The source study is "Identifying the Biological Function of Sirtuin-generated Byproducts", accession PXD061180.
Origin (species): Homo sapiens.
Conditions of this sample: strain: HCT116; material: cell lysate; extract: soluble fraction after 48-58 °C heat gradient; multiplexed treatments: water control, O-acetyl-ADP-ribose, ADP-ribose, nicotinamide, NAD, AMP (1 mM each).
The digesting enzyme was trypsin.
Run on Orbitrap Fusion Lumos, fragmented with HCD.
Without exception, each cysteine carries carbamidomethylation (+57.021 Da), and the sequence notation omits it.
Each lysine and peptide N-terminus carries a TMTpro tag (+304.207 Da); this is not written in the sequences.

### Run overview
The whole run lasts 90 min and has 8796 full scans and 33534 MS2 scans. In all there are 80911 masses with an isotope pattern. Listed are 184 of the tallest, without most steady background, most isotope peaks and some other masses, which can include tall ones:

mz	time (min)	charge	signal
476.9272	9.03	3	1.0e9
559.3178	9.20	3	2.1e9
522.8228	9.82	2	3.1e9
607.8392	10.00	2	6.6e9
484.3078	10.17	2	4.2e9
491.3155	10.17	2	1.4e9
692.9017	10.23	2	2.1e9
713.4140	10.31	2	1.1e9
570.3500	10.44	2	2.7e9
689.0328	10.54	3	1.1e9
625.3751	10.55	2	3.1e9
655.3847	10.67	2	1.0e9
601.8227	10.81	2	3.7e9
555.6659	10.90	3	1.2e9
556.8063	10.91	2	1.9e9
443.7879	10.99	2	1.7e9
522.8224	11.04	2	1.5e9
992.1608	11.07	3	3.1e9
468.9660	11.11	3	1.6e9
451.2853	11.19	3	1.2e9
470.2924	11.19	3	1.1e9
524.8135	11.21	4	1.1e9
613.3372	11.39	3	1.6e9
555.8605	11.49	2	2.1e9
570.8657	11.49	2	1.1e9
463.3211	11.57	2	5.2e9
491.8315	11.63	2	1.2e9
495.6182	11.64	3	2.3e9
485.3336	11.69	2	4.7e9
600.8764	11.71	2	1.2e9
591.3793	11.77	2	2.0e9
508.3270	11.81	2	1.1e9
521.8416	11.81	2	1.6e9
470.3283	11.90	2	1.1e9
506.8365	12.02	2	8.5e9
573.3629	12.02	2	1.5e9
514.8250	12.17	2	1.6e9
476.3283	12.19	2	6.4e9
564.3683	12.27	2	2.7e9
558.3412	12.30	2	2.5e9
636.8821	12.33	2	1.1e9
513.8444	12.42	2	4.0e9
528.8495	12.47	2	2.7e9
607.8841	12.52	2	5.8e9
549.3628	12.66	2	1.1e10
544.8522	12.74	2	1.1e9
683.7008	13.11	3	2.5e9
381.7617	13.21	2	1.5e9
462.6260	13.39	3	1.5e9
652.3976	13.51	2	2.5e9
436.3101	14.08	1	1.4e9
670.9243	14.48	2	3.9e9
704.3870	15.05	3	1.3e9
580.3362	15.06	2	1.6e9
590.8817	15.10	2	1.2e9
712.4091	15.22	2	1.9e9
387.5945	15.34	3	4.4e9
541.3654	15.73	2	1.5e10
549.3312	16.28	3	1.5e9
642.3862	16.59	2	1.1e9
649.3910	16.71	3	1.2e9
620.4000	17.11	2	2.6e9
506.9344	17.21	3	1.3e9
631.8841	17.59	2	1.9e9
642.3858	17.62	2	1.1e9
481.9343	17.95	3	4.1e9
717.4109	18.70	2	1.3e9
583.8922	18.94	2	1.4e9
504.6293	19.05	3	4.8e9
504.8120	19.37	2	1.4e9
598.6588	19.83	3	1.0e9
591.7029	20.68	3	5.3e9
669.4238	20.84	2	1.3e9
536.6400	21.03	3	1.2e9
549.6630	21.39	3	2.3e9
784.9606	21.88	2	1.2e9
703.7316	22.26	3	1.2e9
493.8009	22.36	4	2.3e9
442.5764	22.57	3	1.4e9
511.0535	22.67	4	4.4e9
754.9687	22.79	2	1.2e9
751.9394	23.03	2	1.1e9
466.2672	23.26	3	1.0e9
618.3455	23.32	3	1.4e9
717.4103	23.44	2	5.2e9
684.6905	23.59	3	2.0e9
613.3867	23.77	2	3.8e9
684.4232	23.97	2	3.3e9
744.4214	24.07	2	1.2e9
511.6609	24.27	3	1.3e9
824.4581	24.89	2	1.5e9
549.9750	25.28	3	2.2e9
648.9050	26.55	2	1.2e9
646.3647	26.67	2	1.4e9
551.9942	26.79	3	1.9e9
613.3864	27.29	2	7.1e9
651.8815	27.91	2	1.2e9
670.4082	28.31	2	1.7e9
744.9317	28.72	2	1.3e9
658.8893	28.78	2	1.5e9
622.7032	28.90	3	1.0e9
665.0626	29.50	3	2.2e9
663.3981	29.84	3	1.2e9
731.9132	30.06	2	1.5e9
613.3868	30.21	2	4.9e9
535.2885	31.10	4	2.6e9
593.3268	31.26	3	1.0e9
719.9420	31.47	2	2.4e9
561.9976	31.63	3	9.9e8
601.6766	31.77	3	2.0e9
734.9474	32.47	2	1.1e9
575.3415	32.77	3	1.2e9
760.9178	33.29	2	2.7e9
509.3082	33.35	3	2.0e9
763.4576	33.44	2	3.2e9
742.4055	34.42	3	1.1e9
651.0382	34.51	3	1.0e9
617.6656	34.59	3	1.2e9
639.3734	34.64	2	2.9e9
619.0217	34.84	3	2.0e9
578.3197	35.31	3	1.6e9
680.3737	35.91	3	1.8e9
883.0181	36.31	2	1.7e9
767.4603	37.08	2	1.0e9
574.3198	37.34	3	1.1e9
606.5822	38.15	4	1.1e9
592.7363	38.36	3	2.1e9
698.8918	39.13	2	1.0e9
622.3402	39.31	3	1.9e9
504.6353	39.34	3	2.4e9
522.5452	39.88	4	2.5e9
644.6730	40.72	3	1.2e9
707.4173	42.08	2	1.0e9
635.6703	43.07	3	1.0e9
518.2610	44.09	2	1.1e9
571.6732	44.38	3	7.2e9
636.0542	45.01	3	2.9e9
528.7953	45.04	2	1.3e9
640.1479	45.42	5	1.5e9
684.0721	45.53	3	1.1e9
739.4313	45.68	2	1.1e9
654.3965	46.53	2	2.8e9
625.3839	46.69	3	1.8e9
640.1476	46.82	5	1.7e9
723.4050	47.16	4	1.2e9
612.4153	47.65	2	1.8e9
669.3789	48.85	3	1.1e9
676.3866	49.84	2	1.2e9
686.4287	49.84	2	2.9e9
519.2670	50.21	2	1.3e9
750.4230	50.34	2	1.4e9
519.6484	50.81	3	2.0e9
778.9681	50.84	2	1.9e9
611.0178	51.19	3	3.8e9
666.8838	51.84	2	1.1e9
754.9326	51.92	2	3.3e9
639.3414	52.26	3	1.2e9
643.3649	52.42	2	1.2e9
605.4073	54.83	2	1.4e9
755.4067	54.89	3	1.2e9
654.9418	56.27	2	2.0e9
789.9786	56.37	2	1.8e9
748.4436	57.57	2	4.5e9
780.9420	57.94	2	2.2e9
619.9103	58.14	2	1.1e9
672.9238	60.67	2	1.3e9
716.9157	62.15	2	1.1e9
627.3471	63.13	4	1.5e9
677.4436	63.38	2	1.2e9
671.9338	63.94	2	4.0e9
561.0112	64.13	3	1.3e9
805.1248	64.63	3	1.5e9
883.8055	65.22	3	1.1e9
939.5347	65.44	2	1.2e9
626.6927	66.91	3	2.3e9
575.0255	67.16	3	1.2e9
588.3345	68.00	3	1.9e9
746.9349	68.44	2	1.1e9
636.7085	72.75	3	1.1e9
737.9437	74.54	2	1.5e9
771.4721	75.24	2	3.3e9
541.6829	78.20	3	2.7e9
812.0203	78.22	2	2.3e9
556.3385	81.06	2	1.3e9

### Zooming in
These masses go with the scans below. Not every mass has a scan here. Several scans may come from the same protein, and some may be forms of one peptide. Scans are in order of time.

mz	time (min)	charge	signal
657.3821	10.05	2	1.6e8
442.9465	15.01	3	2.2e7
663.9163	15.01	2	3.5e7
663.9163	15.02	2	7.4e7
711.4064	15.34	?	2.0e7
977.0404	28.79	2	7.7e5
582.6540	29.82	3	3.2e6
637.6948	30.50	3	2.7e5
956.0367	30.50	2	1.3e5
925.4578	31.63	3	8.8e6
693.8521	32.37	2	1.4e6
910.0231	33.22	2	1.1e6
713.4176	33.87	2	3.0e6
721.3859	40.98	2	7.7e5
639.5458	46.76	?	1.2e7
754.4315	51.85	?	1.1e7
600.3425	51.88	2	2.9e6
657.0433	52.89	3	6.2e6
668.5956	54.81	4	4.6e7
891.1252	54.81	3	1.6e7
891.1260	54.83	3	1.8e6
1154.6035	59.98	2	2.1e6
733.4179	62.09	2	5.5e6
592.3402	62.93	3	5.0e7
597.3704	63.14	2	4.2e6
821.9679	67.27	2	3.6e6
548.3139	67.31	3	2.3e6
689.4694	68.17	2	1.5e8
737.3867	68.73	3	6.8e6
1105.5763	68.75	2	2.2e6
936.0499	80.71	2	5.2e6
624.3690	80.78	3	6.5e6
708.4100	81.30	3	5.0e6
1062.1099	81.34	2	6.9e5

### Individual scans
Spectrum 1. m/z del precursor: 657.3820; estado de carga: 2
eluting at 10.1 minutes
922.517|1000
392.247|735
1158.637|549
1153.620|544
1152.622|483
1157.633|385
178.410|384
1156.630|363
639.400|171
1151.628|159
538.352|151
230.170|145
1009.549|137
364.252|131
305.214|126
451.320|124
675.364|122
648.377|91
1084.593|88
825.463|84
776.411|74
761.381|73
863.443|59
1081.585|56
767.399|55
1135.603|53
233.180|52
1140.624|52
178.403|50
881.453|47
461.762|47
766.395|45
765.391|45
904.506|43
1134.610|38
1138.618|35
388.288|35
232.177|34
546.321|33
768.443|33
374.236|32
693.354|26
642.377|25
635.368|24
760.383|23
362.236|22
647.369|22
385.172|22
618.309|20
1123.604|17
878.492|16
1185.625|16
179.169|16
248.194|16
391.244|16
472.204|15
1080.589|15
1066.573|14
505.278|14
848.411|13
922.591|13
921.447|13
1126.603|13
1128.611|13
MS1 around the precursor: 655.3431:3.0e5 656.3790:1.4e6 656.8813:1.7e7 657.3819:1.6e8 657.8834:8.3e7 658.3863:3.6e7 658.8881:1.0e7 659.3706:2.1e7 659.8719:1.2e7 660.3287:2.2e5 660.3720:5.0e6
Peptide: SPGETSK (85%); alternatively something unlisted (15%)
Peaks accounted for:
| m/z | ion |
|---|---|
| 922.517 | y6 |
| 392.247 | b1 |
| 639.400 | y3 |
| 538.352 | y2 |
| 364.252 | a1 |
| 305.214 | intact tag |
| 451.320 | y1 |
| 675.364 | b4 |
| 648.377 | precursor-H2O^2+ |
| 825.463 | y5 |
| 776.411 | b5 |
| 863.443 | b6 |
| 461.762 | y6^2+ |
| 904.506 | y6-H2O |
| 546.321 | b3 |
| 768.443 | y4 |
| 647.369 | a4 |
| 385.172 | PGET internal |
| 472.204 | PGETS internal |

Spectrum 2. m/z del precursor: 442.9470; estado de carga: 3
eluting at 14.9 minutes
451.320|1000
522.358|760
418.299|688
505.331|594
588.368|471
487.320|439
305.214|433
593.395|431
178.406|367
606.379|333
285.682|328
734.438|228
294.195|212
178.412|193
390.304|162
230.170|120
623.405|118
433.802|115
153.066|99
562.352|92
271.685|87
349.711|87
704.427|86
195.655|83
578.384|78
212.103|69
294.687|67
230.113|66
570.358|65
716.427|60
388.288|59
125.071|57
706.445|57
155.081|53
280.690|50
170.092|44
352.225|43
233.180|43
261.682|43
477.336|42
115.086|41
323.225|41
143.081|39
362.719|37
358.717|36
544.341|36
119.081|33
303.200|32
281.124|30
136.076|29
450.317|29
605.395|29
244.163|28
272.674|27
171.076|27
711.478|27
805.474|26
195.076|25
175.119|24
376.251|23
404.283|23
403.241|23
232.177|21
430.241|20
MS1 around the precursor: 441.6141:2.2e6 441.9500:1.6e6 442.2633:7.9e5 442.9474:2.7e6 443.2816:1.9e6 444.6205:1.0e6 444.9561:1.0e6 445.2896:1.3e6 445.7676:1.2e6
Peptide: LSTQAAK (98%)
Source protein: LysM and putative peptidoglycan-binding domain-containing protein 2 (LYSMD2, Q8IV50)
Peaks accounted for:
| m/z | ion |
|---|---|
| 451.320 | y1 |
| 522.358 | y2 |
| 418.299 | b1 |
| 505.331 | b2 |
| 588.368 | b3-H2O |
| 487.320 | b2-H2O |
| 305.214 | intact tag |
| 593.395 | y3 |
| 606.379 | b3 |
| 734.438 | b4 |
| 390.304 | a1 |
| 704.427 | y4-NH3 |
| 578.384 | a3 |
| 212.103 | TQ-H2O internal |
| 230.113 | TQ internal |
| 716.427 | b4-H2O |
| 706.445 | a4 |
| 261.682 | y2^2+ |
| 477.336 | a2 |
| 115.086 | AA-CO internal |
| 143.081 | AA internal |
| 805.474 | b5 |
| 403.241 | y5-NH3^2+ |

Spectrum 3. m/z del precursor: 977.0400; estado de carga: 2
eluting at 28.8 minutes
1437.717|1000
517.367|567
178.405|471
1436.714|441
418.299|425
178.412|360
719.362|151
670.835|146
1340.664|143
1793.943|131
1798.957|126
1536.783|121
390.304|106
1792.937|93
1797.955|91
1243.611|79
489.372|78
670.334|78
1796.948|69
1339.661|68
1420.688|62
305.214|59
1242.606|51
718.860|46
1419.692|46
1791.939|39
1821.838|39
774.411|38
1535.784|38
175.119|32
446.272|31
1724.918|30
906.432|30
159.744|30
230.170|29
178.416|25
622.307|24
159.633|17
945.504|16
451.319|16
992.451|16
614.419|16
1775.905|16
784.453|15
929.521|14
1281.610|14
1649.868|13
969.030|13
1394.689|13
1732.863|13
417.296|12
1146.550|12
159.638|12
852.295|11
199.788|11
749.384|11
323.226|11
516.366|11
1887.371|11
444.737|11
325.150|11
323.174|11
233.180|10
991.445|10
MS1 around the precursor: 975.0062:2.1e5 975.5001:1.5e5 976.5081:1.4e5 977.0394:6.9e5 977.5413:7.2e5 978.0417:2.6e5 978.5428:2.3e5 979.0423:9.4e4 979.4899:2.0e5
Peptide: LVPPPNQEAQEAVTR (99%)
Source protein: Plectin (PLEC, Q15149)
Peaks accounted for:
| m/z | ion |
|---|---|
| 517.367 | b2 |
| 1436.714 | y13 |
| 418.299 | b1 |
| 390.304 | a1 |
| 489.372 | a2 |
| 670.334 | y12^2+ |
| 1339.661 | y12 |
| 1420.688 | y13-NH3 isotope |
| 305.214 | intact tag |
| 1242.606 | y11 |
| 718.860 | y13^2+ |
| 1419.692 | y13-NH3 |
| 774.411 | y7 |
| 1535.784 | y14 |
| 175.119 | y1 |
| 446.272 | y4 |
| 614.419 | b3 |

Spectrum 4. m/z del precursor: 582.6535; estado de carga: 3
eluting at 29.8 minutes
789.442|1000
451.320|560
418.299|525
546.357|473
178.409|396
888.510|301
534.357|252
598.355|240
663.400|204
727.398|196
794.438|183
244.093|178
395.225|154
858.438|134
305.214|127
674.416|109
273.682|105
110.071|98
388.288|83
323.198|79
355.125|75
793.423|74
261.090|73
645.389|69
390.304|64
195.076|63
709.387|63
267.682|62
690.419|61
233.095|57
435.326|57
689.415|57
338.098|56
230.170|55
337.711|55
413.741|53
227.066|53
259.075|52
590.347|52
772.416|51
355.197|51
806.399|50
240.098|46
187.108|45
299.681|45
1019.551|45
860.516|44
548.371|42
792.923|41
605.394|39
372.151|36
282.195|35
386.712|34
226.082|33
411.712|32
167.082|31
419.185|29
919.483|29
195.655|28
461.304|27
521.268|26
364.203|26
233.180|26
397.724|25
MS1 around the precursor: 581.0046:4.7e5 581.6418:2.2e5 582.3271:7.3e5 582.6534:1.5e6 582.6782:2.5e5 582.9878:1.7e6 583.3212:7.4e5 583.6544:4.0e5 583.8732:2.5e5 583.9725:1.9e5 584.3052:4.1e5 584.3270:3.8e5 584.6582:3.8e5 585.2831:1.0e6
Peptide: LQQDVMEM[Oxidation]K (99%)
Source protein: Kinesin-like protein KIF21A (KIF21A, Q7Z4S6)
Peaks accounted for:
| m/z | ion |
|---|---|
| 789.442 | b4 |
| 451.320 | y1 |
| 418.299 | b1 |
| 546.357 | b2 |
| 888.510 | b5 |
| 534.357 | y2-CH4SO |
| 598.355 | y2 |
| 663.400 | y3-CH4SO |
| 727.398 | y3 |
| 794.438 | y4-CH4SO |
| 244.093 | QD internal |
| 858.438 | y4 |
| 305.214 | intact tag |
| 674.416 | b3 |
| 261.090 | ME internal |
| 390.304 | a1 |
| 709.387 | y3-H2O |
| 267.682 | y2-CH4SO^2+ |
| 233.095 | ME-CO internal |
| 772.416 | b4-NH3 |
| 355.197 | y3-H2O^2+ |
| 299.681 | y2^2+ |
| 1019.551 | b6 |
| 860.516 | a5 |
| 372.151 | QQD internal |
| 364.203 | y3^2+ |

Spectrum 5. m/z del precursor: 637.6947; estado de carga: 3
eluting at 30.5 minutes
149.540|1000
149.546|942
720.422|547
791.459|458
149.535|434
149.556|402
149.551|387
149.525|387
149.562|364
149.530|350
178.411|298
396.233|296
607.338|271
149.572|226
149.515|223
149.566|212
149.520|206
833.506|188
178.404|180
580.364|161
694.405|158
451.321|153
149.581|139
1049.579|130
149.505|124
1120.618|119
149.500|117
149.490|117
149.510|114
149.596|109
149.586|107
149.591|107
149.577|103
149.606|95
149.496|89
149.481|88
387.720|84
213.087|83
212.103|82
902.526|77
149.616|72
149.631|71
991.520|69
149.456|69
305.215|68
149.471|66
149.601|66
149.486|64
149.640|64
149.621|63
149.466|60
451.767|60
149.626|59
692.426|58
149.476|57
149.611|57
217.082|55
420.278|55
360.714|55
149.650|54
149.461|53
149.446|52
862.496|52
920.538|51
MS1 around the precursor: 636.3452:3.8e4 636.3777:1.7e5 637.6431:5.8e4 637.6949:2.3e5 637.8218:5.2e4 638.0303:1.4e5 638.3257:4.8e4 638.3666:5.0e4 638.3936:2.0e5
Peptide: TSGGLLSEAPNEK (99%)
Source protein: Ribosome biogenesis protein NOP53 (NOP53, Q9NZM5)
Peaks accounted for:
| m/z | ion |
|---|---|
| 720.422 | b5 |
| 791.459 | y4 |
| 396.233 | y4^2+ |
| 607.338 | b4 |
| 833.506 | b6 |
| 580.364 | y2 |
| 694.405 | y3 |
| 451.321 | y1 |
| 1049.579 | b8 |
| 1120.618 | b9 |
| 387.720 | y4-NH3^2+ |
| 902.526 | b7-H2O |
| 305.215 | intact tag |
| 692.426 | a5 |
| 862.496 | y5 |
| 920.538 | b7 |

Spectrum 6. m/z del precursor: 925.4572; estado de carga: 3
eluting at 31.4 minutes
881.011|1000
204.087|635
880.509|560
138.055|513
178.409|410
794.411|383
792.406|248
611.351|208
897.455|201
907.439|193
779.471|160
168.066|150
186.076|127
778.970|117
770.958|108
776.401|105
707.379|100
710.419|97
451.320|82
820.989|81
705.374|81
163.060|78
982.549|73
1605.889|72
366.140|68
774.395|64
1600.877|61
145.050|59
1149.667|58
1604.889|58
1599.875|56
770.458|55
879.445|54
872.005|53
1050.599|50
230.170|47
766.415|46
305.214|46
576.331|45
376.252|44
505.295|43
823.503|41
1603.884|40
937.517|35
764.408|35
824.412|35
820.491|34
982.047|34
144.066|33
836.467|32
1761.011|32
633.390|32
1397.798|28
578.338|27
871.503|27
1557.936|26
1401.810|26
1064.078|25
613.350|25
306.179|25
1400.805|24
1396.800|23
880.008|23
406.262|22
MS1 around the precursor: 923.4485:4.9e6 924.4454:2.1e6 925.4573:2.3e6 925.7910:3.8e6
Peptide: unassigned

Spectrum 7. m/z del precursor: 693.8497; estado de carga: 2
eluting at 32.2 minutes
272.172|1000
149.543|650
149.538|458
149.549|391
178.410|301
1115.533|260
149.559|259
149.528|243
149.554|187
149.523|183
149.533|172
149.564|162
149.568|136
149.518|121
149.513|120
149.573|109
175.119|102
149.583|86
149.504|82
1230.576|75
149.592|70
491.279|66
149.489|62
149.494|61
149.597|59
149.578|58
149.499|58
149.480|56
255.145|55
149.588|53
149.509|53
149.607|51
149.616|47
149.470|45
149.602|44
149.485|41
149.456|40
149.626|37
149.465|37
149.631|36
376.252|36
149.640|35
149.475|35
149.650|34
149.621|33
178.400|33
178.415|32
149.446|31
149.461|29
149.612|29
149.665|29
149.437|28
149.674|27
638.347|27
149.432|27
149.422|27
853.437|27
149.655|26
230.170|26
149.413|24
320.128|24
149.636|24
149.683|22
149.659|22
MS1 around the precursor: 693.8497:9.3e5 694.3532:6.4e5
Peptide: ADFTNFDPR (98%)
Source protein: Carbonic anhydrase 2 (CA2, P00918)
Peaks accounted for:
| m/z | ion |
|---|---|
| 272.172 | y2 |
| 1115.533 | b7 |
| 175.119 | y1 |
| 491.279 | b2 |
| 255.145 | y2-NH3 |
| 376.252 | b1 |
| 638.347 | b3 |
| 853.437 | b5 |

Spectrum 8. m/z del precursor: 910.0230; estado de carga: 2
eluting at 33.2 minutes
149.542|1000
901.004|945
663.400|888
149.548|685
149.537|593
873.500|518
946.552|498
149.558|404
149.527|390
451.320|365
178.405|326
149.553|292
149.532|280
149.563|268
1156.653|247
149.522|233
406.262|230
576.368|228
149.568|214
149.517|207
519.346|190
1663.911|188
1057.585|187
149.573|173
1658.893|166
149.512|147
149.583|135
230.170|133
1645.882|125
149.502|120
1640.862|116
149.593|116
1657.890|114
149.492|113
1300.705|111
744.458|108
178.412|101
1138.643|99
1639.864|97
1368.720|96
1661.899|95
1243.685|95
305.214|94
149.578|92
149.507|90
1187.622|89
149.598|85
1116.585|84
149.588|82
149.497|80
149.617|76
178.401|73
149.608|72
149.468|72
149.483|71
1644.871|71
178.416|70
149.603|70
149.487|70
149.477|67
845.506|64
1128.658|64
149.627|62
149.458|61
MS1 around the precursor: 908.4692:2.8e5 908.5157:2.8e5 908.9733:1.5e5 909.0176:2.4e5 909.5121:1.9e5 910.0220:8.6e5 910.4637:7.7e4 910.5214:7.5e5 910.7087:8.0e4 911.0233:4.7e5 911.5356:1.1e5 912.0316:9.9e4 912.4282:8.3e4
Peptide: TLGPAEPSVPDK (99%)
Source protein: RING finger protein 37 (UBOX5, O94941)
Peaks accounted for:
| m/z | ion |
|---|---|
| 663.400 | y3 |
| 873.500 | b6 |
| 946.552 | y6 |
| 451.320 | y1 |
| 1156.653 | b9 |
| 406.262 | b1 |
| 576.368 | b3 |
| 519.346 | b2 |
| 1057.585 | b8 |
| 1300.705 | y10 |
| 744.458 | b5 |
| 1138.643 | b9-H2O |
| 1243.685 | y9 |
| 305.214 | intact tag |
| 845.506 | a6 |
| 1128.658 | a9 |

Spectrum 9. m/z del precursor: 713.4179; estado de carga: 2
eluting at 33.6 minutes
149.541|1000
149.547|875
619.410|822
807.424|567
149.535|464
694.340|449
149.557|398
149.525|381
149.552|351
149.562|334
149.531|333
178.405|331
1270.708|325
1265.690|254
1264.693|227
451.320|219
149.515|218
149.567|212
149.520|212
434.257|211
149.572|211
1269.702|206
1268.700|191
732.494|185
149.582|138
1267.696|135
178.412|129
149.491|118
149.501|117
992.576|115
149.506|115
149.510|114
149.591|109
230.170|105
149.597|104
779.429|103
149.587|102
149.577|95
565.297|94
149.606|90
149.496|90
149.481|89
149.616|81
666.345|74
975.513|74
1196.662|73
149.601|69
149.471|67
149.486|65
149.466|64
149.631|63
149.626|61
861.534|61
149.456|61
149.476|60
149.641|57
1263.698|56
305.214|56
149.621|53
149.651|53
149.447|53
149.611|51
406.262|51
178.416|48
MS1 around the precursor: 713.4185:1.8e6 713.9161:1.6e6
Peptide: EMELPAK (99%)
Source protein: Plectin (PLEC, Q15149)
Peaks accounted for:
| m/z | ion |
|---|---|
| 619.410 | y3 |
| 807.424 | b4 |
| 694.340 | b3 |
| 451.320 | y1 |
| 434.257 | b1 |
| 732.494 | y4 |
| 992.576 | y6 |
| 779.429 | a4 |
| 565.297 | b2 |
| 666.345 | a3 |
| 975.513 | b6 |
| 861.534 | y5 |
| 305.214 | intact tag |
| 406.262 | a1 |

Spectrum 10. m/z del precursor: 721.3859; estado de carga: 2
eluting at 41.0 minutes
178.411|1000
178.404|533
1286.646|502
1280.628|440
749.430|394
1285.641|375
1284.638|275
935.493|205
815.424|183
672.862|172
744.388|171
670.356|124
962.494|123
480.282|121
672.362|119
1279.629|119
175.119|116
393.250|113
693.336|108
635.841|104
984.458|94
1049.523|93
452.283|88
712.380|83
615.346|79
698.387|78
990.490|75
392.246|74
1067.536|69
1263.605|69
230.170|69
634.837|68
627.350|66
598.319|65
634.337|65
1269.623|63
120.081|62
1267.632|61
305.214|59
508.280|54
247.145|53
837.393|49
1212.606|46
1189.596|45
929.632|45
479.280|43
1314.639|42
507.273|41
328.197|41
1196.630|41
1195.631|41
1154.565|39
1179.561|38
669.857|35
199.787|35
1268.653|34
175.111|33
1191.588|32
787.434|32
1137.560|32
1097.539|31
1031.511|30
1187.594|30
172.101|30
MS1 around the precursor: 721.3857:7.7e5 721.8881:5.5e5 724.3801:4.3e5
Peptide: SDADSGFLGLR (99%)
Source protein: Ribosome biogenesis protein NOP53 (NOP53, Q9NZM5)
Peaks accounted for:
| m/z | ion |
|---|---|
| 749.430 | y7 |
| 935.493 | y9 |
| 175.119 | y1 |
| 693.336 | b4 |
| 984.458 | b7 |
| 712.380 | precursor-H2O^2+ |
| 392.246 | b1 |
| 120.081 | F immonium |
| 305.214 | intact tag |
| 837.393 | b6 |
| 479.280 | a2 |
| 507.273 | b2 |
| 328.197 | y3-NH3 |
| 1154.565 | b9 |
| 1097.539 | b8 |

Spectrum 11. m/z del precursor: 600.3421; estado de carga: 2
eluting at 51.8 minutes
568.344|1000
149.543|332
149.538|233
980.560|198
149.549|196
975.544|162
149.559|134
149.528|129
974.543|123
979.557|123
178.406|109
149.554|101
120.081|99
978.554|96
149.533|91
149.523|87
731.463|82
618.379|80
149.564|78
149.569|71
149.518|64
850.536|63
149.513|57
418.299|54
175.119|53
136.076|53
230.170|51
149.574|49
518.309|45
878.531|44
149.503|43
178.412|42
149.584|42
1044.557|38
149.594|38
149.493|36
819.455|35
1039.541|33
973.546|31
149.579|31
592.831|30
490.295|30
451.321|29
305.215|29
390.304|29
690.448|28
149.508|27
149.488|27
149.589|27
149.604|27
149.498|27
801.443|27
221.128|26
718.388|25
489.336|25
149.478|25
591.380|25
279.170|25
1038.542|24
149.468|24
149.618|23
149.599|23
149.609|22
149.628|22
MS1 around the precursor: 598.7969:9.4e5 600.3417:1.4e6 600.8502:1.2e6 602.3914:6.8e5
Peptide: IAEIFM[Oxidation]R (90%)
Source protein: Peroxisomal 2,4-dienoyl-CoA reductase [(3E)-enoyl-CoA-producing] (DECR2, Q9NUI1)
Peaks accounted for:
| m/z | ion |
|---|---|
| 568.344 | precursor-CH4SO^2+ |
| 120.081 | F immonium |
| 731.463 | b4 |
| 618.379 | b3 |
| 850.536 | a5 |
| 418.299 | b1 |
| 175.119 | y1 |
| 518.309 | y4-CH4SO |
| 878.531 | b5 |
| 305.215 | intact tag |
| 390.304 | a1 |
| 718.388 | y6-CH4SO |
| 489.336 | b2 |

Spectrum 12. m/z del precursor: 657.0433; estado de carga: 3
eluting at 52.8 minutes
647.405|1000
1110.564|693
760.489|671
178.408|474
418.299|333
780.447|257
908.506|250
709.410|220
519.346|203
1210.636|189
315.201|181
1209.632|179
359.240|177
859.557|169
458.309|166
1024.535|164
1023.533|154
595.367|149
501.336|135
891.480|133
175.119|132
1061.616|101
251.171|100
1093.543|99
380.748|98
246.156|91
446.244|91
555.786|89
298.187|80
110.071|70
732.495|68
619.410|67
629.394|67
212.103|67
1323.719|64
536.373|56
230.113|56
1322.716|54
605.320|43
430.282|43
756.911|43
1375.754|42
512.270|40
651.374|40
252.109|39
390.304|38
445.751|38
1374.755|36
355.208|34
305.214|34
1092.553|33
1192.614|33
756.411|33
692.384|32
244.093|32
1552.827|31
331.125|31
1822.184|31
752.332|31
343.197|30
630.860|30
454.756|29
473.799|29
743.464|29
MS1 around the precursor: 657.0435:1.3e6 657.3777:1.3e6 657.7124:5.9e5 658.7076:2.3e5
Peptide: ITQLVSDQANHVLAR (99%)
Source protein: Kinesin-like protein KIF21A (KIF21A, Q7Z4S6)
Peaks accounted for:
| m/z | ion |
|---|---|
| 647.405 | b3 |
| 1110.564 | y10 |
| 760.489 | b4 |
| 418.299 | b1 |
| 780.447 | y7 |
| 908.506 | y8 |
| 709.410 | y6 |
| 519.346 | b2 |
| 1210.636 | y11 isotope |
| 1209.632 | y11 |
| 359.240 | y3 |
| 859.557 | b5 |
| 458.309 | y4 |
| 1024.535 | y9 isotope |
| 1023.533 | y9 |
| 595.367 | y5 |
| 501.336 | b2-H2O |
| 891.480 | y8-NH3 |
| 175.119 | y1 |
| 1061.616 | b7 |
| 1093.543 | y10-NH3 |
| 246.156 | y2 |
| 446.244 | y8-NH3^2+ |
| 555.786 | y10^2+ |
| 298.187 | y5^2+ |
| 110.071 | H immonium |
| 732.495 | a4 |
| 619.410 | a3 |
| 629.394 | b3-H2O |
| 212.103 | TQ-H2O internal |
| 1323.719 | y12 isotope |
| 230.113 | TQ internal |
| 1322.716 | y12 |
| 605.320 | y11^2+ |
| 756.911 | b11^2+ isotope |
| 1375.754 | b10 isotope |
| 512.270 | y9^2+ |
| 651.374 | precursor-NH3^3+ |
| 252.109 | NH internal |
| 390.304 | a1 |
| 1374.755 | b10 |
| 355.208 | y6^2+ |
| 305.214 | intact tag |
| 1092.553 | y10-H2O |
| 1192.614 | y11-NH3 |
| 756.411 | b11^2+ |
| 692.384 | y6-NH3 |
| 244.093 | DQ internal |
| 331.125 | SDQ internal |
| 343.197 | TQL internal |
| 454.756 | y8^2+ |
| 743.464 | b4-NH3 |

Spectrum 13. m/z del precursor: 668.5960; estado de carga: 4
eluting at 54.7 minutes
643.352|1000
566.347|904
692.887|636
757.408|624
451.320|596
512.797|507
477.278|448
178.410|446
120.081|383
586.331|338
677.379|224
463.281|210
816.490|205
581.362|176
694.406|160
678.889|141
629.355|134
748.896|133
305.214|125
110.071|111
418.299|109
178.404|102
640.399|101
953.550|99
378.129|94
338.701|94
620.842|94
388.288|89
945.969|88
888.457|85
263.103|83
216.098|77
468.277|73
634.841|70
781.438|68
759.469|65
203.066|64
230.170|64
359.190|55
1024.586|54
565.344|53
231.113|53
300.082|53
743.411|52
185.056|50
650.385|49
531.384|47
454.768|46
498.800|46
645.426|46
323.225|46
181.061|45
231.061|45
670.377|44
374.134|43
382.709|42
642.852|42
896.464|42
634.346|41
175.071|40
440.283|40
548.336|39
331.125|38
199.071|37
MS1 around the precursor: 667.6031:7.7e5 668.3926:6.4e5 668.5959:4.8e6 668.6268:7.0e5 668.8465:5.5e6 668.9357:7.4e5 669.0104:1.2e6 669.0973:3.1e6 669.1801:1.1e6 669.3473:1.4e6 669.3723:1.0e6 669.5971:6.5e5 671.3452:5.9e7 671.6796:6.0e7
Peptide: ILNNGHAFNVEFDDSQDK (99%)
Source protein: Carbonic anhydrase 2 (CA2, P00918)
Peaks accounted for:
| m/z | ion |
|---|---|
| 643.352 | b9^2+ |
| 566.347 | y2 |
| 692.887 | b10^2+ |
| 757.408 | b11^2+ |
| 451.320 | y1 |
| 512.797 | b7^2+ |
| 477.278 | b6^2+ |
| 120.081 | F immonium |
| 586.331 | b8^2+ |
| 677.379 | y3-NH3 |
| 816.490 | b5 |
| 694.406 | y3 |
| 748.896 | b11-NH3^2+ |
| 305.214 | intact tag |
| 110.071 | H immonium |
| 418.299 | b1 |
| 953.550 | b6 |
| 378.129 | FDD internal |
| 338.701 | y3-H2O^2+ |
| 945.969 | b14^2+ |
| 888.457 | b13^2+ |
| 263.103 | FD internal |
| 216.098 | SQ internal |
| 468.277 | b6-H2O^2+ |
| 634.841 | b9-NH3^2+ |
| 781.438 | y4 |
| 759.469 | b4 |
| 203.066 | DS internal |
| 1024.586 | b7 |
| 185.056 | DS-H2O internal |
| 531.384 | b2 |
| 645.426 | b3 |
| 231.061 | DD internal |
| 382.709 | y4-NH3^2+ |
| 896.464 | y5 |
| 634.346 | b9-H2O^2+ |
| 175.071 | DS-CO internal |
| 548.336 | y2-H2O |
| 331.125 | DSQ internal |

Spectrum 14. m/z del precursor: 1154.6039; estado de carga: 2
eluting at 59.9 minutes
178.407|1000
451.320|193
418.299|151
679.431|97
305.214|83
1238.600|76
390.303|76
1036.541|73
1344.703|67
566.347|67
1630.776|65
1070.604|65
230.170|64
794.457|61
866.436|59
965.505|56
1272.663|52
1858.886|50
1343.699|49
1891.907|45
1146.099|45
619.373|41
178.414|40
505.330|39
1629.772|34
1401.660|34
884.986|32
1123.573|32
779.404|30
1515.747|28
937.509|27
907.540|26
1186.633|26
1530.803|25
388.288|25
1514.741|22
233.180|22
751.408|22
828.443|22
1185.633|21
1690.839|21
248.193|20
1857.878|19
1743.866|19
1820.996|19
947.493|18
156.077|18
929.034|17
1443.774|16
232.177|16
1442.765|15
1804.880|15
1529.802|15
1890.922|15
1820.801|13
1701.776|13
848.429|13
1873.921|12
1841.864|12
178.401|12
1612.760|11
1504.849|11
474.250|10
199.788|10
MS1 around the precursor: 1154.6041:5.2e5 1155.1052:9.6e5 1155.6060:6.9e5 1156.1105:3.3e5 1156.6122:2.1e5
Peptide: ISNCSVASDYLDLDK (99%)
Source protein: RAD51-associated protein 1 (RAD51AP1, Q96B01)
Peaks accounted for:
| m/z | ion |
|---|---|
| 451.320 | y1 |
| 418.299 | b1 |
| 679.431 | y3 |
| 305.214 | intact tag |
| 1238.600 | b9 |
| 390.303 | a1 |
| 1036.541 | b7 |
| 1344.703 | y9 isotope |
| 566.347 | y2 |
| 1630.776 | b12 isotope |
| 1070.604 | y6 |
| 794.457 | y4 |
| 866.436 | b5 |
| 965.505 | b6 |
| 1272.663 | y8 |
| 1343.699 | y9 |
| 1146.099 | precursor-NH3^2+ |
| 619.373 | b3 |
| 505.330 | b2 |
| 1629.772 | b12 |
| 1401.660 | b10 |
| 1123.573 | b8 |
| 779.404 | b4 |
| 1515.747 | b11 isotope |
| 937.509 | a6 |
| 907.540 | y5 |
| 1186.633 | y7 isotope |
| 1530.803 | y11 isotope |
| 1514.741 | b11 |
| 751.408 | a4 |
| 1185.633 | y7 |
| 1857.878 | b14 |
| 947.493 | b6-H2O |
| 1443.774 | y10 isotope |
| 1442.765 | y10 |
| 1529.802 | y11 |
| 1890.922 | y14 |
| 848.429 | b5-H2O |
| 1612.760 | b12-NH3 |

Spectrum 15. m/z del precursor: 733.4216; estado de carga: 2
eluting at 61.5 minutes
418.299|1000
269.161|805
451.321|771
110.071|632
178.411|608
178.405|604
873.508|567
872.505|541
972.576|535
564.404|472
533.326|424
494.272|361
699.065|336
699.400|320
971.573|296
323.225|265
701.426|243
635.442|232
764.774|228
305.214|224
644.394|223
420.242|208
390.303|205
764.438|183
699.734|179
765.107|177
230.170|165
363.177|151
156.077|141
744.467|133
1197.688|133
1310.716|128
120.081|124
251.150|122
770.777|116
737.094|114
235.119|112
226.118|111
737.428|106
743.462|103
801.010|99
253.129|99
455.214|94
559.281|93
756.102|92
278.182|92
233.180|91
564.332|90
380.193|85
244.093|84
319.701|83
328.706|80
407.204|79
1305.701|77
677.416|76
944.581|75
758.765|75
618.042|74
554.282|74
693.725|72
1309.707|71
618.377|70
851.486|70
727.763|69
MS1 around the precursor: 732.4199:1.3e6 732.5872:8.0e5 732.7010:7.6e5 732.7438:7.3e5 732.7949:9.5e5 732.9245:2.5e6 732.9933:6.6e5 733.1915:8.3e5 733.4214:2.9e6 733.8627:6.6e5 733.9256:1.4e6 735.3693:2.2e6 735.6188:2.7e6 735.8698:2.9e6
Peptide: none found

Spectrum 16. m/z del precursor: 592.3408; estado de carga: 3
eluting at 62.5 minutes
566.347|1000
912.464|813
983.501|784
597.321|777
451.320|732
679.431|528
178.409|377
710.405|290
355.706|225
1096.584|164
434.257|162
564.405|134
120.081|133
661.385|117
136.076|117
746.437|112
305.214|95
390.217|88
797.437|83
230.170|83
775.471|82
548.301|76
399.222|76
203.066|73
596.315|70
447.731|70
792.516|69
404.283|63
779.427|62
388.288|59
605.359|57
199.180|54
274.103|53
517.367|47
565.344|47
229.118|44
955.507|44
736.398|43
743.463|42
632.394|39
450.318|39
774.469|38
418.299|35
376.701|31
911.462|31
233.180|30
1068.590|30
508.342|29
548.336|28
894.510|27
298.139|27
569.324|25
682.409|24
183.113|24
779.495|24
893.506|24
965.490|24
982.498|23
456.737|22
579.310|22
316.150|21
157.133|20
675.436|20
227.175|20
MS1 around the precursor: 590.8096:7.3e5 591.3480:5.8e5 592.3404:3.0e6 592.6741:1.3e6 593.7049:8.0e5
Peptide: EYLSDALLDK (99%)
Source protein: Kinase D-interacting substrate of 220 kDa (KIDINS220, Q9ULH0)
Peaks accounted for:
| m/z | ion |
|---|---|
| 566.347 | y2 |
| 912.464 | b5 |
| 983.501 | b6 |
| 597.321 | b2 |
| 451.320 | y1 |
| 679.431 | y3 |
| 710.405 | b3 |
| 1096.584 | b7 |
| 434.257 | b1 |
| 136.076 | Y immonium |
| 305.214 | intact tag |
| 797.437 | b4 |
| 203.066 | SD internal |
| 792.516 | y4 |
| 779.427 | b4-H2O |
| 199.180 | LL-CO internal |
| 274.103 | SDA internal |
| 229.118 | LD internal |
| 955.507 | a6 |
| 1068.590 | a7 |
| 548.336 | y2-H2O |
| 298.139 | LSD-H2O internal |
| 569.324 | a2 |
| 682.409 | a3 |
| 965.490 | b6-H2O |
| 579.310 | b2-H2O |
| 316.150 | LSD internal |
| 227.175 | LL internal |
Probably co-isolated: VIDNFTSQLK (3+), giving b2 517.367, y2 564.405, b3 632.394, b4 746.437, y4 779.495, b5 893.506

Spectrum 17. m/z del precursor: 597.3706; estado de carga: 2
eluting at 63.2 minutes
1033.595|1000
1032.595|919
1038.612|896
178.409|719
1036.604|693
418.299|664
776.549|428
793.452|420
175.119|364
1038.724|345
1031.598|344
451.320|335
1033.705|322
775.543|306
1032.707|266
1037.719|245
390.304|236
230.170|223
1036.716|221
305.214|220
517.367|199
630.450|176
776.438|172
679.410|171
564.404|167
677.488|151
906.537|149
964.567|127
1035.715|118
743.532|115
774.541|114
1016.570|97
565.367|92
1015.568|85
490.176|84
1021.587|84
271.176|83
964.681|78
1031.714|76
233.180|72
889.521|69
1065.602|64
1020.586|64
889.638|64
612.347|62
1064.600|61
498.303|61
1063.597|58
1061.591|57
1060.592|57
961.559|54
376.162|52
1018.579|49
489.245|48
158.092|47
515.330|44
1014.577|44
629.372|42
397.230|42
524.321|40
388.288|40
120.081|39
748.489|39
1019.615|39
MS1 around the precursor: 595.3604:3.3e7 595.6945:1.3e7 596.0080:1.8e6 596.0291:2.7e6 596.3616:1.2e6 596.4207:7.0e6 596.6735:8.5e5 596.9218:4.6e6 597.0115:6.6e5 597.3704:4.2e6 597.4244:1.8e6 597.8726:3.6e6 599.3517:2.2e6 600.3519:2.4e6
Peptide: IFNNILR (99%)
Source protein: Calcium-binding protein 39 (CAB39, Q9Y376) (or a close relative)
Peaks accounted for:
| m/z | ion |
|---|---|
| 418.299 | b1 |
| 793.452 | b4 |
| 175.119 | y1 |
| 390.304 | a1 |
| 305.214 | intact tag |
| 776.438 | y6 |
| 679.410 | b3 |
| 906.537 | b5 |
| 565.367 | b2 |
| 271.176 | y2-NH3 |
| 612.347 | y5-NH3 |
| 498.303 | y4-NH3 |
| 376.162 | FNN internal |
| 489.245 | FNNI internal |
| 158.092 | y1-NH3 |
| 515.330 | y4 |
| 629.372 | y5 |
| 120.081 | F immonium |
| 1019.615 | b6 |

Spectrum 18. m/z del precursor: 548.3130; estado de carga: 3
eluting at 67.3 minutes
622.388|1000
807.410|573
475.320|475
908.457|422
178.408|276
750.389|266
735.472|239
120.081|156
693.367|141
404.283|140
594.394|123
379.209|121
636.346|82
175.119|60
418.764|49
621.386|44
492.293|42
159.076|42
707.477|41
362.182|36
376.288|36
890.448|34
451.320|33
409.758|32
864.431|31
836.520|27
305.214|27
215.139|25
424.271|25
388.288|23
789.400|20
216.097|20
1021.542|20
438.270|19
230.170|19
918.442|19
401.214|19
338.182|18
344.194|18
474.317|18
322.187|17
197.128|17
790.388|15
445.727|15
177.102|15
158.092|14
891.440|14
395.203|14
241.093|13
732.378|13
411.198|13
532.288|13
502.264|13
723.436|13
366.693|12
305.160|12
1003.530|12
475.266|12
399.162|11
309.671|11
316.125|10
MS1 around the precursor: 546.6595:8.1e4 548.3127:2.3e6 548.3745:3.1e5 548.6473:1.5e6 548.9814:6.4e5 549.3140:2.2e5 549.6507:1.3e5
Peptide: VAFITGGGSGIGFR (99%)
Source protein: Peroxisomal 2,4-dienoyl-CoA reductase [(3E)-enoyl-CoA-producing] (DECR2, Q9NUI1)
Peaks accounted for:
| m/z | ion |
|---|---|
| 622.388 | b3 |
| 807.410 | y9 |
| 475.320 | b2 |
| 908.457 | y10 |
| 750.389 | y8 |
| 735.472 | b4 |
| 120.081 | F immonium |
| 693.367 | y7 |
| 404.283 | b1 |
| 594.394 | a3 |
| 379.209 | y3 |
| 636.346 | y6 |
| 175.119 | y1 |
| 492.293 | y4 |
| 159.076 | TG internal |
| 707.477 | a4 |
| 362.182 | y3-NH3 |
| 376.288 | a1 |
| 890.448 | y10-H2O |
| 836.520 | b5 |
| 305.214 | intact tag |
| 215.139 | IT internal |
| 789.400 | y9-H2O |
| 216.097 | TGG internal |
| 1021.542 | y11 |
| 338.182 | y7-H2O^2+ |
| 322.187 | y2 |
| 197.128 | IT-H2O internal |
| 790.388 | y9-NH3 |
| 445.727 | y10-H2O^2+ |
| 158.092 | y1-NH3 |
| 395.203 | y9-H2O^2+ |
| 732.378 | y8-H2O |
| 532.288 | y5-NH3 |
| 366.693 | y8-H2O^2+ |
| 305.160 | y2-NH3 |
| 1003.530 | y11-H2O |
| 475.266 | y4-NH3 |
| 309.671 | y6-H2O^2+ |

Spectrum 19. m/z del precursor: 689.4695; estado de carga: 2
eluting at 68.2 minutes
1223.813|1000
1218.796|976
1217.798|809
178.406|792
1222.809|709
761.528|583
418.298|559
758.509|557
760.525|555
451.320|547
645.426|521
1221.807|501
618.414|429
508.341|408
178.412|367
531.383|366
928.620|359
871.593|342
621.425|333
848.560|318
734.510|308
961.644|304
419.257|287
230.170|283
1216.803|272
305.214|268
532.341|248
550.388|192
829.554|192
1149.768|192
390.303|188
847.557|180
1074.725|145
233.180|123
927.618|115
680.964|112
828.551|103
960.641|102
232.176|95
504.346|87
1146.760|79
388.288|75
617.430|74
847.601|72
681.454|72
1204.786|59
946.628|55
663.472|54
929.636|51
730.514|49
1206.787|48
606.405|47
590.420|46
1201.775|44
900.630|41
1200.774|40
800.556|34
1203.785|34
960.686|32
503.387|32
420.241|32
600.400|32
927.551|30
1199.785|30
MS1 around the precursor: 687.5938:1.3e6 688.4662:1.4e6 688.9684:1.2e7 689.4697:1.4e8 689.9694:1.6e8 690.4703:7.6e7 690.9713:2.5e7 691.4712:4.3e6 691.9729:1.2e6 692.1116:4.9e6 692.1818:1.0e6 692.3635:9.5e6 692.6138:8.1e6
Peptide: LLSPLVK (90%); alternatively ILSPLVK (5%)
Source protein: Phosphopantothenate--cysteine ligase (PPCS, Q9HAB8) (or a close relative)
Peaks accounted for, taking the likeliest candidate:
| m/z | ion |
|---|---|
| 418.298 | b1 |
| 760.525 | y4 |
| 451.320 | y1 |
| 618.414 | b3 |
| 531.383 | b2 |
| 305.214 | intact tag |
| 550.388 | y2 |
| 829.554 | y5-H2O |
| 390.303 | a1 |
| 847.557 | y5 |
| 927.618 | b6 |
| 828.551 | b5 |
| 960.641 | y6 |
| 663.472 | y3 |
| 590.420 | a3 |
| 800.556 | a5 |
| 503.387 | a2 |
| 600.400 | b3-H2O |

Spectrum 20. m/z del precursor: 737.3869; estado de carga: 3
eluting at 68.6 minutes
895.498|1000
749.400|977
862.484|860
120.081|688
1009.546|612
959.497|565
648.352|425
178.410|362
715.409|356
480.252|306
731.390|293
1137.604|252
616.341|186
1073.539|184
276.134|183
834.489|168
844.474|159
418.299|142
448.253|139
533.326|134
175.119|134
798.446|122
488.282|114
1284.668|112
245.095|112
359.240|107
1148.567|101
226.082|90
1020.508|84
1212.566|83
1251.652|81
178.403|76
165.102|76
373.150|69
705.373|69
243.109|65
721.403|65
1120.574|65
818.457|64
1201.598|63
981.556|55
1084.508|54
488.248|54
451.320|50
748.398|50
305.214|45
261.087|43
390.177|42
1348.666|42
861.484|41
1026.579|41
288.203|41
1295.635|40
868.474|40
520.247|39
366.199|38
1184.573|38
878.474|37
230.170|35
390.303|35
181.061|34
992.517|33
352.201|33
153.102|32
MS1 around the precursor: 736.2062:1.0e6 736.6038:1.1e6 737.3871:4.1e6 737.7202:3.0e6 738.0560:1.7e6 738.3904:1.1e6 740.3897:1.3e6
Peptide: IDDTIFQNPM[Oxidation]VQEAIR (99%)
Source protein: E3 ubiquitin-protein ligase XIAP (XIAP, P98170)
Peaks accounted for:
| m/z | ion |
|---|---|
| 895.498 | y8-CH4SO |
| 749.400 | b4 |
| 862.484 | b5 |
| 120.081 | F immonium |
| 1009.546 | b6 |
| 959.497 | y8 |
| 648.352 | b3 |
| 715.409 | y6 |
| 480.252 | y8^2+ |
| 1137.604 | b7 |
| 616.341 | y5 |
| 1073.539 | y9 |
| 276.134 | FQ internal |
| 834.489 | a5 |
| 844.474 | b5-H2O |
| 418.299 | b1 |
| 448.253 | y8-CH4SO^2+ |
| 533.326 | b2 |
| 175.119 | y1 |
| 798.446 | y7-CH4SO |
| 488.282 | y4 |
| 1284.668 | y11-CH4SO |
| 245.095 | PM[Oxidation] internal |
| 359.240 | y3 |
| 1251.652 | b8 |
| 243.109 | QN internal |
| 721.403 | a4 |
| 1120.574 | b7-NH3 |
| 1201.598 | y10 |
| 981.556 | a6 |
| 305.214 | intact tag |
| 390.177 | FQN internal |
| 1348.666 | y11 |
| 288.203 | y2 |
| 1184.573 | y10-NH3 |
| 390.303 | a1 |

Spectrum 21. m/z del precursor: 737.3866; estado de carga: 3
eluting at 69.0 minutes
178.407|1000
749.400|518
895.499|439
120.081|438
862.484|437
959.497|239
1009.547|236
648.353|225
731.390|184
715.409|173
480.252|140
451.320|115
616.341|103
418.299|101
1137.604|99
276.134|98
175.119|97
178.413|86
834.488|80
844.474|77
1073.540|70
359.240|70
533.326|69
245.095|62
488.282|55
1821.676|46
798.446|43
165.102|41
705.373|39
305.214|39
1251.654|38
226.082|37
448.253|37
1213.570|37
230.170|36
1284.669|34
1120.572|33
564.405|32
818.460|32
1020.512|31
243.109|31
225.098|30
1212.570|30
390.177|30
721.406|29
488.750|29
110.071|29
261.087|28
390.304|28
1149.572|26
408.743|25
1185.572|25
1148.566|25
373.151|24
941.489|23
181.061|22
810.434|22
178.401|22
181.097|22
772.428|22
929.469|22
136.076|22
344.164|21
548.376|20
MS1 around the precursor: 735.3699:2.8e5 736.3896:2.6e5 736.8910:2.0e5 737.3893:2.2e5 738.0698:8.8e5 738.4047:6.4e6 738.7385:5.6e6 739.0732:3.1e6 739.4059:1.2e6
The same precursor as scan 20 and at about the same time. Shared peaks include that scan's y1, y3, y4, y5, y6, y8, y8^2+ and y9.
Peptide: IDDTIFQNPM[Oxidation]VQEAIR (99%)
Source protein: E3 ubiquitin-protein ligase XIAP (XIAP, P98170)
Peaks accounted for:
| m/z | ion |
|---|---|
| 749.400 | b4 |
| 895.499 | y8-CH4SO |
| 120.081 | F immonium |
| 862.484 | b5 |
| 959.497 | y8 |
| 1009.547 | b6 |
| 648.353 | b3 |
| 715.409 | y6 |
| 480.252 | y8^2+ |
| 616.341 | y5 |
| 418.299 | b1 |
| 1137.604 | b7 |
| 276.134 | FQ internal |
| 175.119 | y1 |
| 834.488 | a5 |
| 844.474 | b5-H2O |
| 1073.540 | y9 |
| 359.240 | y3 |
| 533.326 | b2 |
| 245.095 | PM[Oxidation] internal |
| 488.282 | y4 |
| 798.446 | y7-CH4SO |
| 305.214 | intact tag |
| 1251.654 | b8 |
| 448.253 | y8-CH4SO^2+ |
| 1284.669 | y11-CH4SO |
| 243.109 | QN internal |
| 390.177 | FQN internal |
| 721.406 | a4 |
| 390.304 | a1 |
| 941.489 | y8-H2O |
| 344.164 | PM[Oxidation]V internal |

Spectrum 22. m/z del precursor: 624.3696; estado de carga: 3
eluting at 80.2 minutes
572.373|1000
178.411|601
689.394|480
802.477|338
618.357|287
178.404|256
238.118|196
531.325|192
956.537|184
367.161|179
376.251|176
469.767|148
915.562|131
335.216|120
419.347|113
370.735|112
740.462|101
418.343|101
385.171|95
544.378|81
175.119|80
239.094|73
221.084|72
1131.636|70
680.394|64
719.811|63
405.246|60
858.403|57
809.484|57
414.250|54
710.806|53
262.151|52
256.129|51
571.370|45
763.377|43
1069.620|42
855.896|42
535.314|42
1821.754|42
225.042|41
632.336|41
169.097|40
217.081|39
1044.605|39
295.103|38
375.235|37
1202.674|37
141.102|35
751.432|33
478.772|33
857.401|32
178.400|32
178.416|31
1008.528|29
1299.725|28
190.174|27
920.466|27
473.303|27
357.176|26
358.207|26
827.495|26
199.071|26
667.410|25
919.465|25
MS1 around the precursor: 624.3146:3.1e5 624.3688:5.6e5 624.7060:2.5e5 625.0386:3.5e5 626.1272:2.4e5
Peptide: APVPASELLASGVLSR (99%)
Source protein: Plectin (PLEC, Q15149)
Peaks accounted for:
| m/z | ion |
|---|---|
| 572.373 | b3 |
| 689.394 | y7 |
| 802.477 | y8 |
| 618.357 | y6 |
| 238.118 | PAS-H2O internal |
| 531.325 | y5 |
| 956.537 | b7 |
| 376.251 | b1 |
| 915.562 | y9 |
| 740.462 | b5 |
| 385.171 | PASE internal |
| 544.378 | a3 |
| 175.119 | y1 |
| 1131.636 | y11 |
| 809.484 | b6-H2O |
| 262.151 | y2 |
| 256.129 | PAS internal |
| 1069.620 | b8 |
| 169.097 | PA internal |
| 217.081 | SE internal |
| 1044.605 | y10 |
| 375.235 | y3 |
| 1202.674 | y12 |
| 141.102 | PA-CO internal |
| 1299.725 | y13 |
| 473.303 | b2 |
| 358.207 | y3-NH3 |
| 827.495 | b6 |
| 199.071 | SE-H2O internal |

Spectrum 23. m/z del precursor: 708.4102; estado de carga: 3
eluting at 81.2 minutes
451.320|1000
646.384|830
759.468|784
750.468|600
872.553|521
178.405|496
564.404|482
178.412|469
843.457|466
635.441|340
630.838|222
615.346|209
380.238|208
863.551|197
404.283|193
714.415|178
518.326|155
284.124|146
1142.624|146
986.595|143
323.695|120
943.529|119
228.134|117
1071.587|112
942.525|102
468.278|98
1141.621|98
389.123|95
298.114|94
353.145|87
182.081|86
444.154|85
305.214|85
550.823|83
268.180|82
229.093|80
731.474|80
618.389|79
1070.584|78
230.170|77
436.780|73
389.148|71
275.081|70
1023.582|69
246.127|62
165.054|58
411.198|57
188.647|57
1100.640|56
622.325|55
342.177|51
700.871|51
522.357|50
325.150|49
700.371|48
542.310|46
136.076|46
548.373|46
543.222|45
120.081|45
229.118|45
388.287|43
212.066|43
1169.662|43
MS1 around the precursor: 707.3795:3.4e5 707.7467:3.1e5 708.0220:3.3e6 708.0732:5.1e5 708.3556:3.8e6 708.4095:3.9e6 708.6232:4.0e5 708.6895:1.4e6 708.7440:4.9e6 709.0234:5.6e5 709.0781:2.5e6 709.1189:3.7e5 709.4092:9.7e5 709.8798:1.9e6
Peptide: VNQIINNCIDALK (99%)
Source protein: Protein phosphatase 1 regulatory subunit 29 (ELFN2, Q5R3F8) (or a close relative)
Peaks accounted for:
| m/z | ion |
|---|---|
| 451.320 | y1 |
| 646.384 | b3 |
| 759.468 | b4 |
| 750.468 | y4 |
| 872.553 | b5 |
| 564.404 | y2 |
| 635.441 | y3 |
| 863.551 | y5 |
| 404.283 | b1 |
| 518.326 | b2 |
| 986.595 | b6 |
| 228.134 | IN internal |
| 389.123 | NNC internal |
| 305.214 | intact tag |
| 229.093 | NN internal |
| 731.474 | a4 |
| 618.389 | a3 |
| 389.148 | CID internal |
| 275.081 | NC internal |
| 1023.582 | y6 |
| 1100.640 | b7 |
| 342.177 | INN internal |
| 229.118 | ID internal |

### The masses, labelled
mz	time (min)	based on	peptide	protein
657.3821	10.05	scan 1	SPGETSK	-
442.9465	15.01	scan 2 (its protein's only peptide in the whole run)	LSTQAAK	LYSMD2 (rests on one peptide)
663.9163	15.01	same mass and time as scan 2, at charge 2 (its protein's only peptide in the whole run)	LSTQAAK	LYSMD2 (rests on one peptide)
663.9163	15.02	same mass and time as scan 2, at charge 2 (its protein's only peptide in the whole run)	LSTQAAK	LYSMD2 (rests on one peptide)
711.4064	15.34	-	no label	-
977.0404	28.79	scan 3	LVPPPNQEAQEAVTR	PLEC
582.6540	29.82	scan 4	LQQDVMEM[Oxidation]K	KIF21A
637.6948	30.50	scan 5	TSGGLLSEAPNEK	NOP53
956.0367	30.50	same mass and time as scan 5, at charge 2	TSGGLLSEAPNEK	NOP53
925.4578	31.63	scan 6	no label	-
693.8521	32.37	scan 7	ADFTNFDPR	CA2
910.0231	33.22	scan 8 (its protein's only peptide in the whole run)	TLGPAEPSVPDK	UBOX5 (rests on one peptide)
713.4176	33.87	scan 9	EMELPAK	PLEC
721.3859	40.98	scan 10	SDADSGFLGLR	NOP53
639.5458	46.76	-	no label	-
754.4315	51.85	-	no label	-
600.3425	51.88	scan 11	IAEIFM[Oxidation]R	DECR2
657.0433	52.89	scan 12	ITQLVSDQANHVLAR	KIF21A
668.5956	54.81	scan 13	ILNNGHAFNVEFDDSQDK	CA2
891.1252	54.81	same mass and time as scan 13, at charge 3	ILNNGHAFNVEFDDSQDK	CA2
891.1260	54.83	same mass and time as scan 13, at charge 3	ILNNGHAFNVEFDDSQDK	CA2
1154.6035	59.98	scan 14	ISNCSVASDYLDLDK	RAD51AP1
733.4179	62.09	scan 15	no label	-
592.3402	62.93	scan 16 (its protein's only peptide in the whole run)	EYLSDALLDK	KIDINS220 (rests on one peptide)
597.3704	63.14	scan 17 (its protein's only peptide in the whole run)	IFNNILR	CAB39 (or a close relative) (rests on one peptide)
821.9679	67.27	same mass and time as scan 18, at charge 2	VAFITGGGSGIGFR	DECR2
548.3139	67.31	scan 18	VAFITGGGSGIGFR	DECR2
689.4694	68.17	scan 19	LLSPLVK	PPCS (or a close relative)
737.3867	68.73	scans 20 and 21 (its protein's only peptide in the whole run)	IDDTIFQNPM[Oxidation]VQEAIR	XIAP (rests on one peptide)
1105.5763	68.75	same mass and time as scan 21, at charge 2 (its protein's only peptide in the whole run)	IDDTIFQNPM[Oxidation]VQEAIR	XIAP (rests on one peptide)
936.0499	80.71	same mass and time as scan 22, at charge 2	APVPASELLASGVLSR	PLEC
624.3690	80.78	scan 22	APVPASELLASGVLSR	PLEC
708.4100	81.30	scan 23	VNQIINNCIDALK	ELFN2 (or a close relative)
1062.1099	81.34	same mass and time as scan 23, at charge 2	VNQIINNCIDALK	ELFN2 (or a close relative)

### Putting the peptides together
- Scans 3, 9 and 22: 3 peptides of Plectin (PLEC, Q15149). These scans cover residues 463-469, 994-1008 and 3447-3462 of its 4684 residues.
- Scans 4 and 12: 2 peptides of Kinesin-like protein KIF21A (KIF21A, Q7Z4S6). These scans cover residues 453-467 and 759-767 of its 1674 residues.
- Scans 5 and 10: 2 peptides of Ribosome biogenesis protein NOP53 (NOP53, Q9NZM5). These scans cover residues 16-26 and 73-85 of its 478 residues.
- Scans 7 and 13: 2 peptides of Carbonic anhydrase 2 (CA2, P00918). These scans cover residues 59-76 and 173-181 of its 260 residues.
- Scans 11 and 18: 2 peptides of Peroxisomal 2,4-dienoyl-CoA reductase [(3E)-enoyl-CoA-producing] (DECR2, Q9NUI1). These scans cover residues 30-50 of its 292 residues.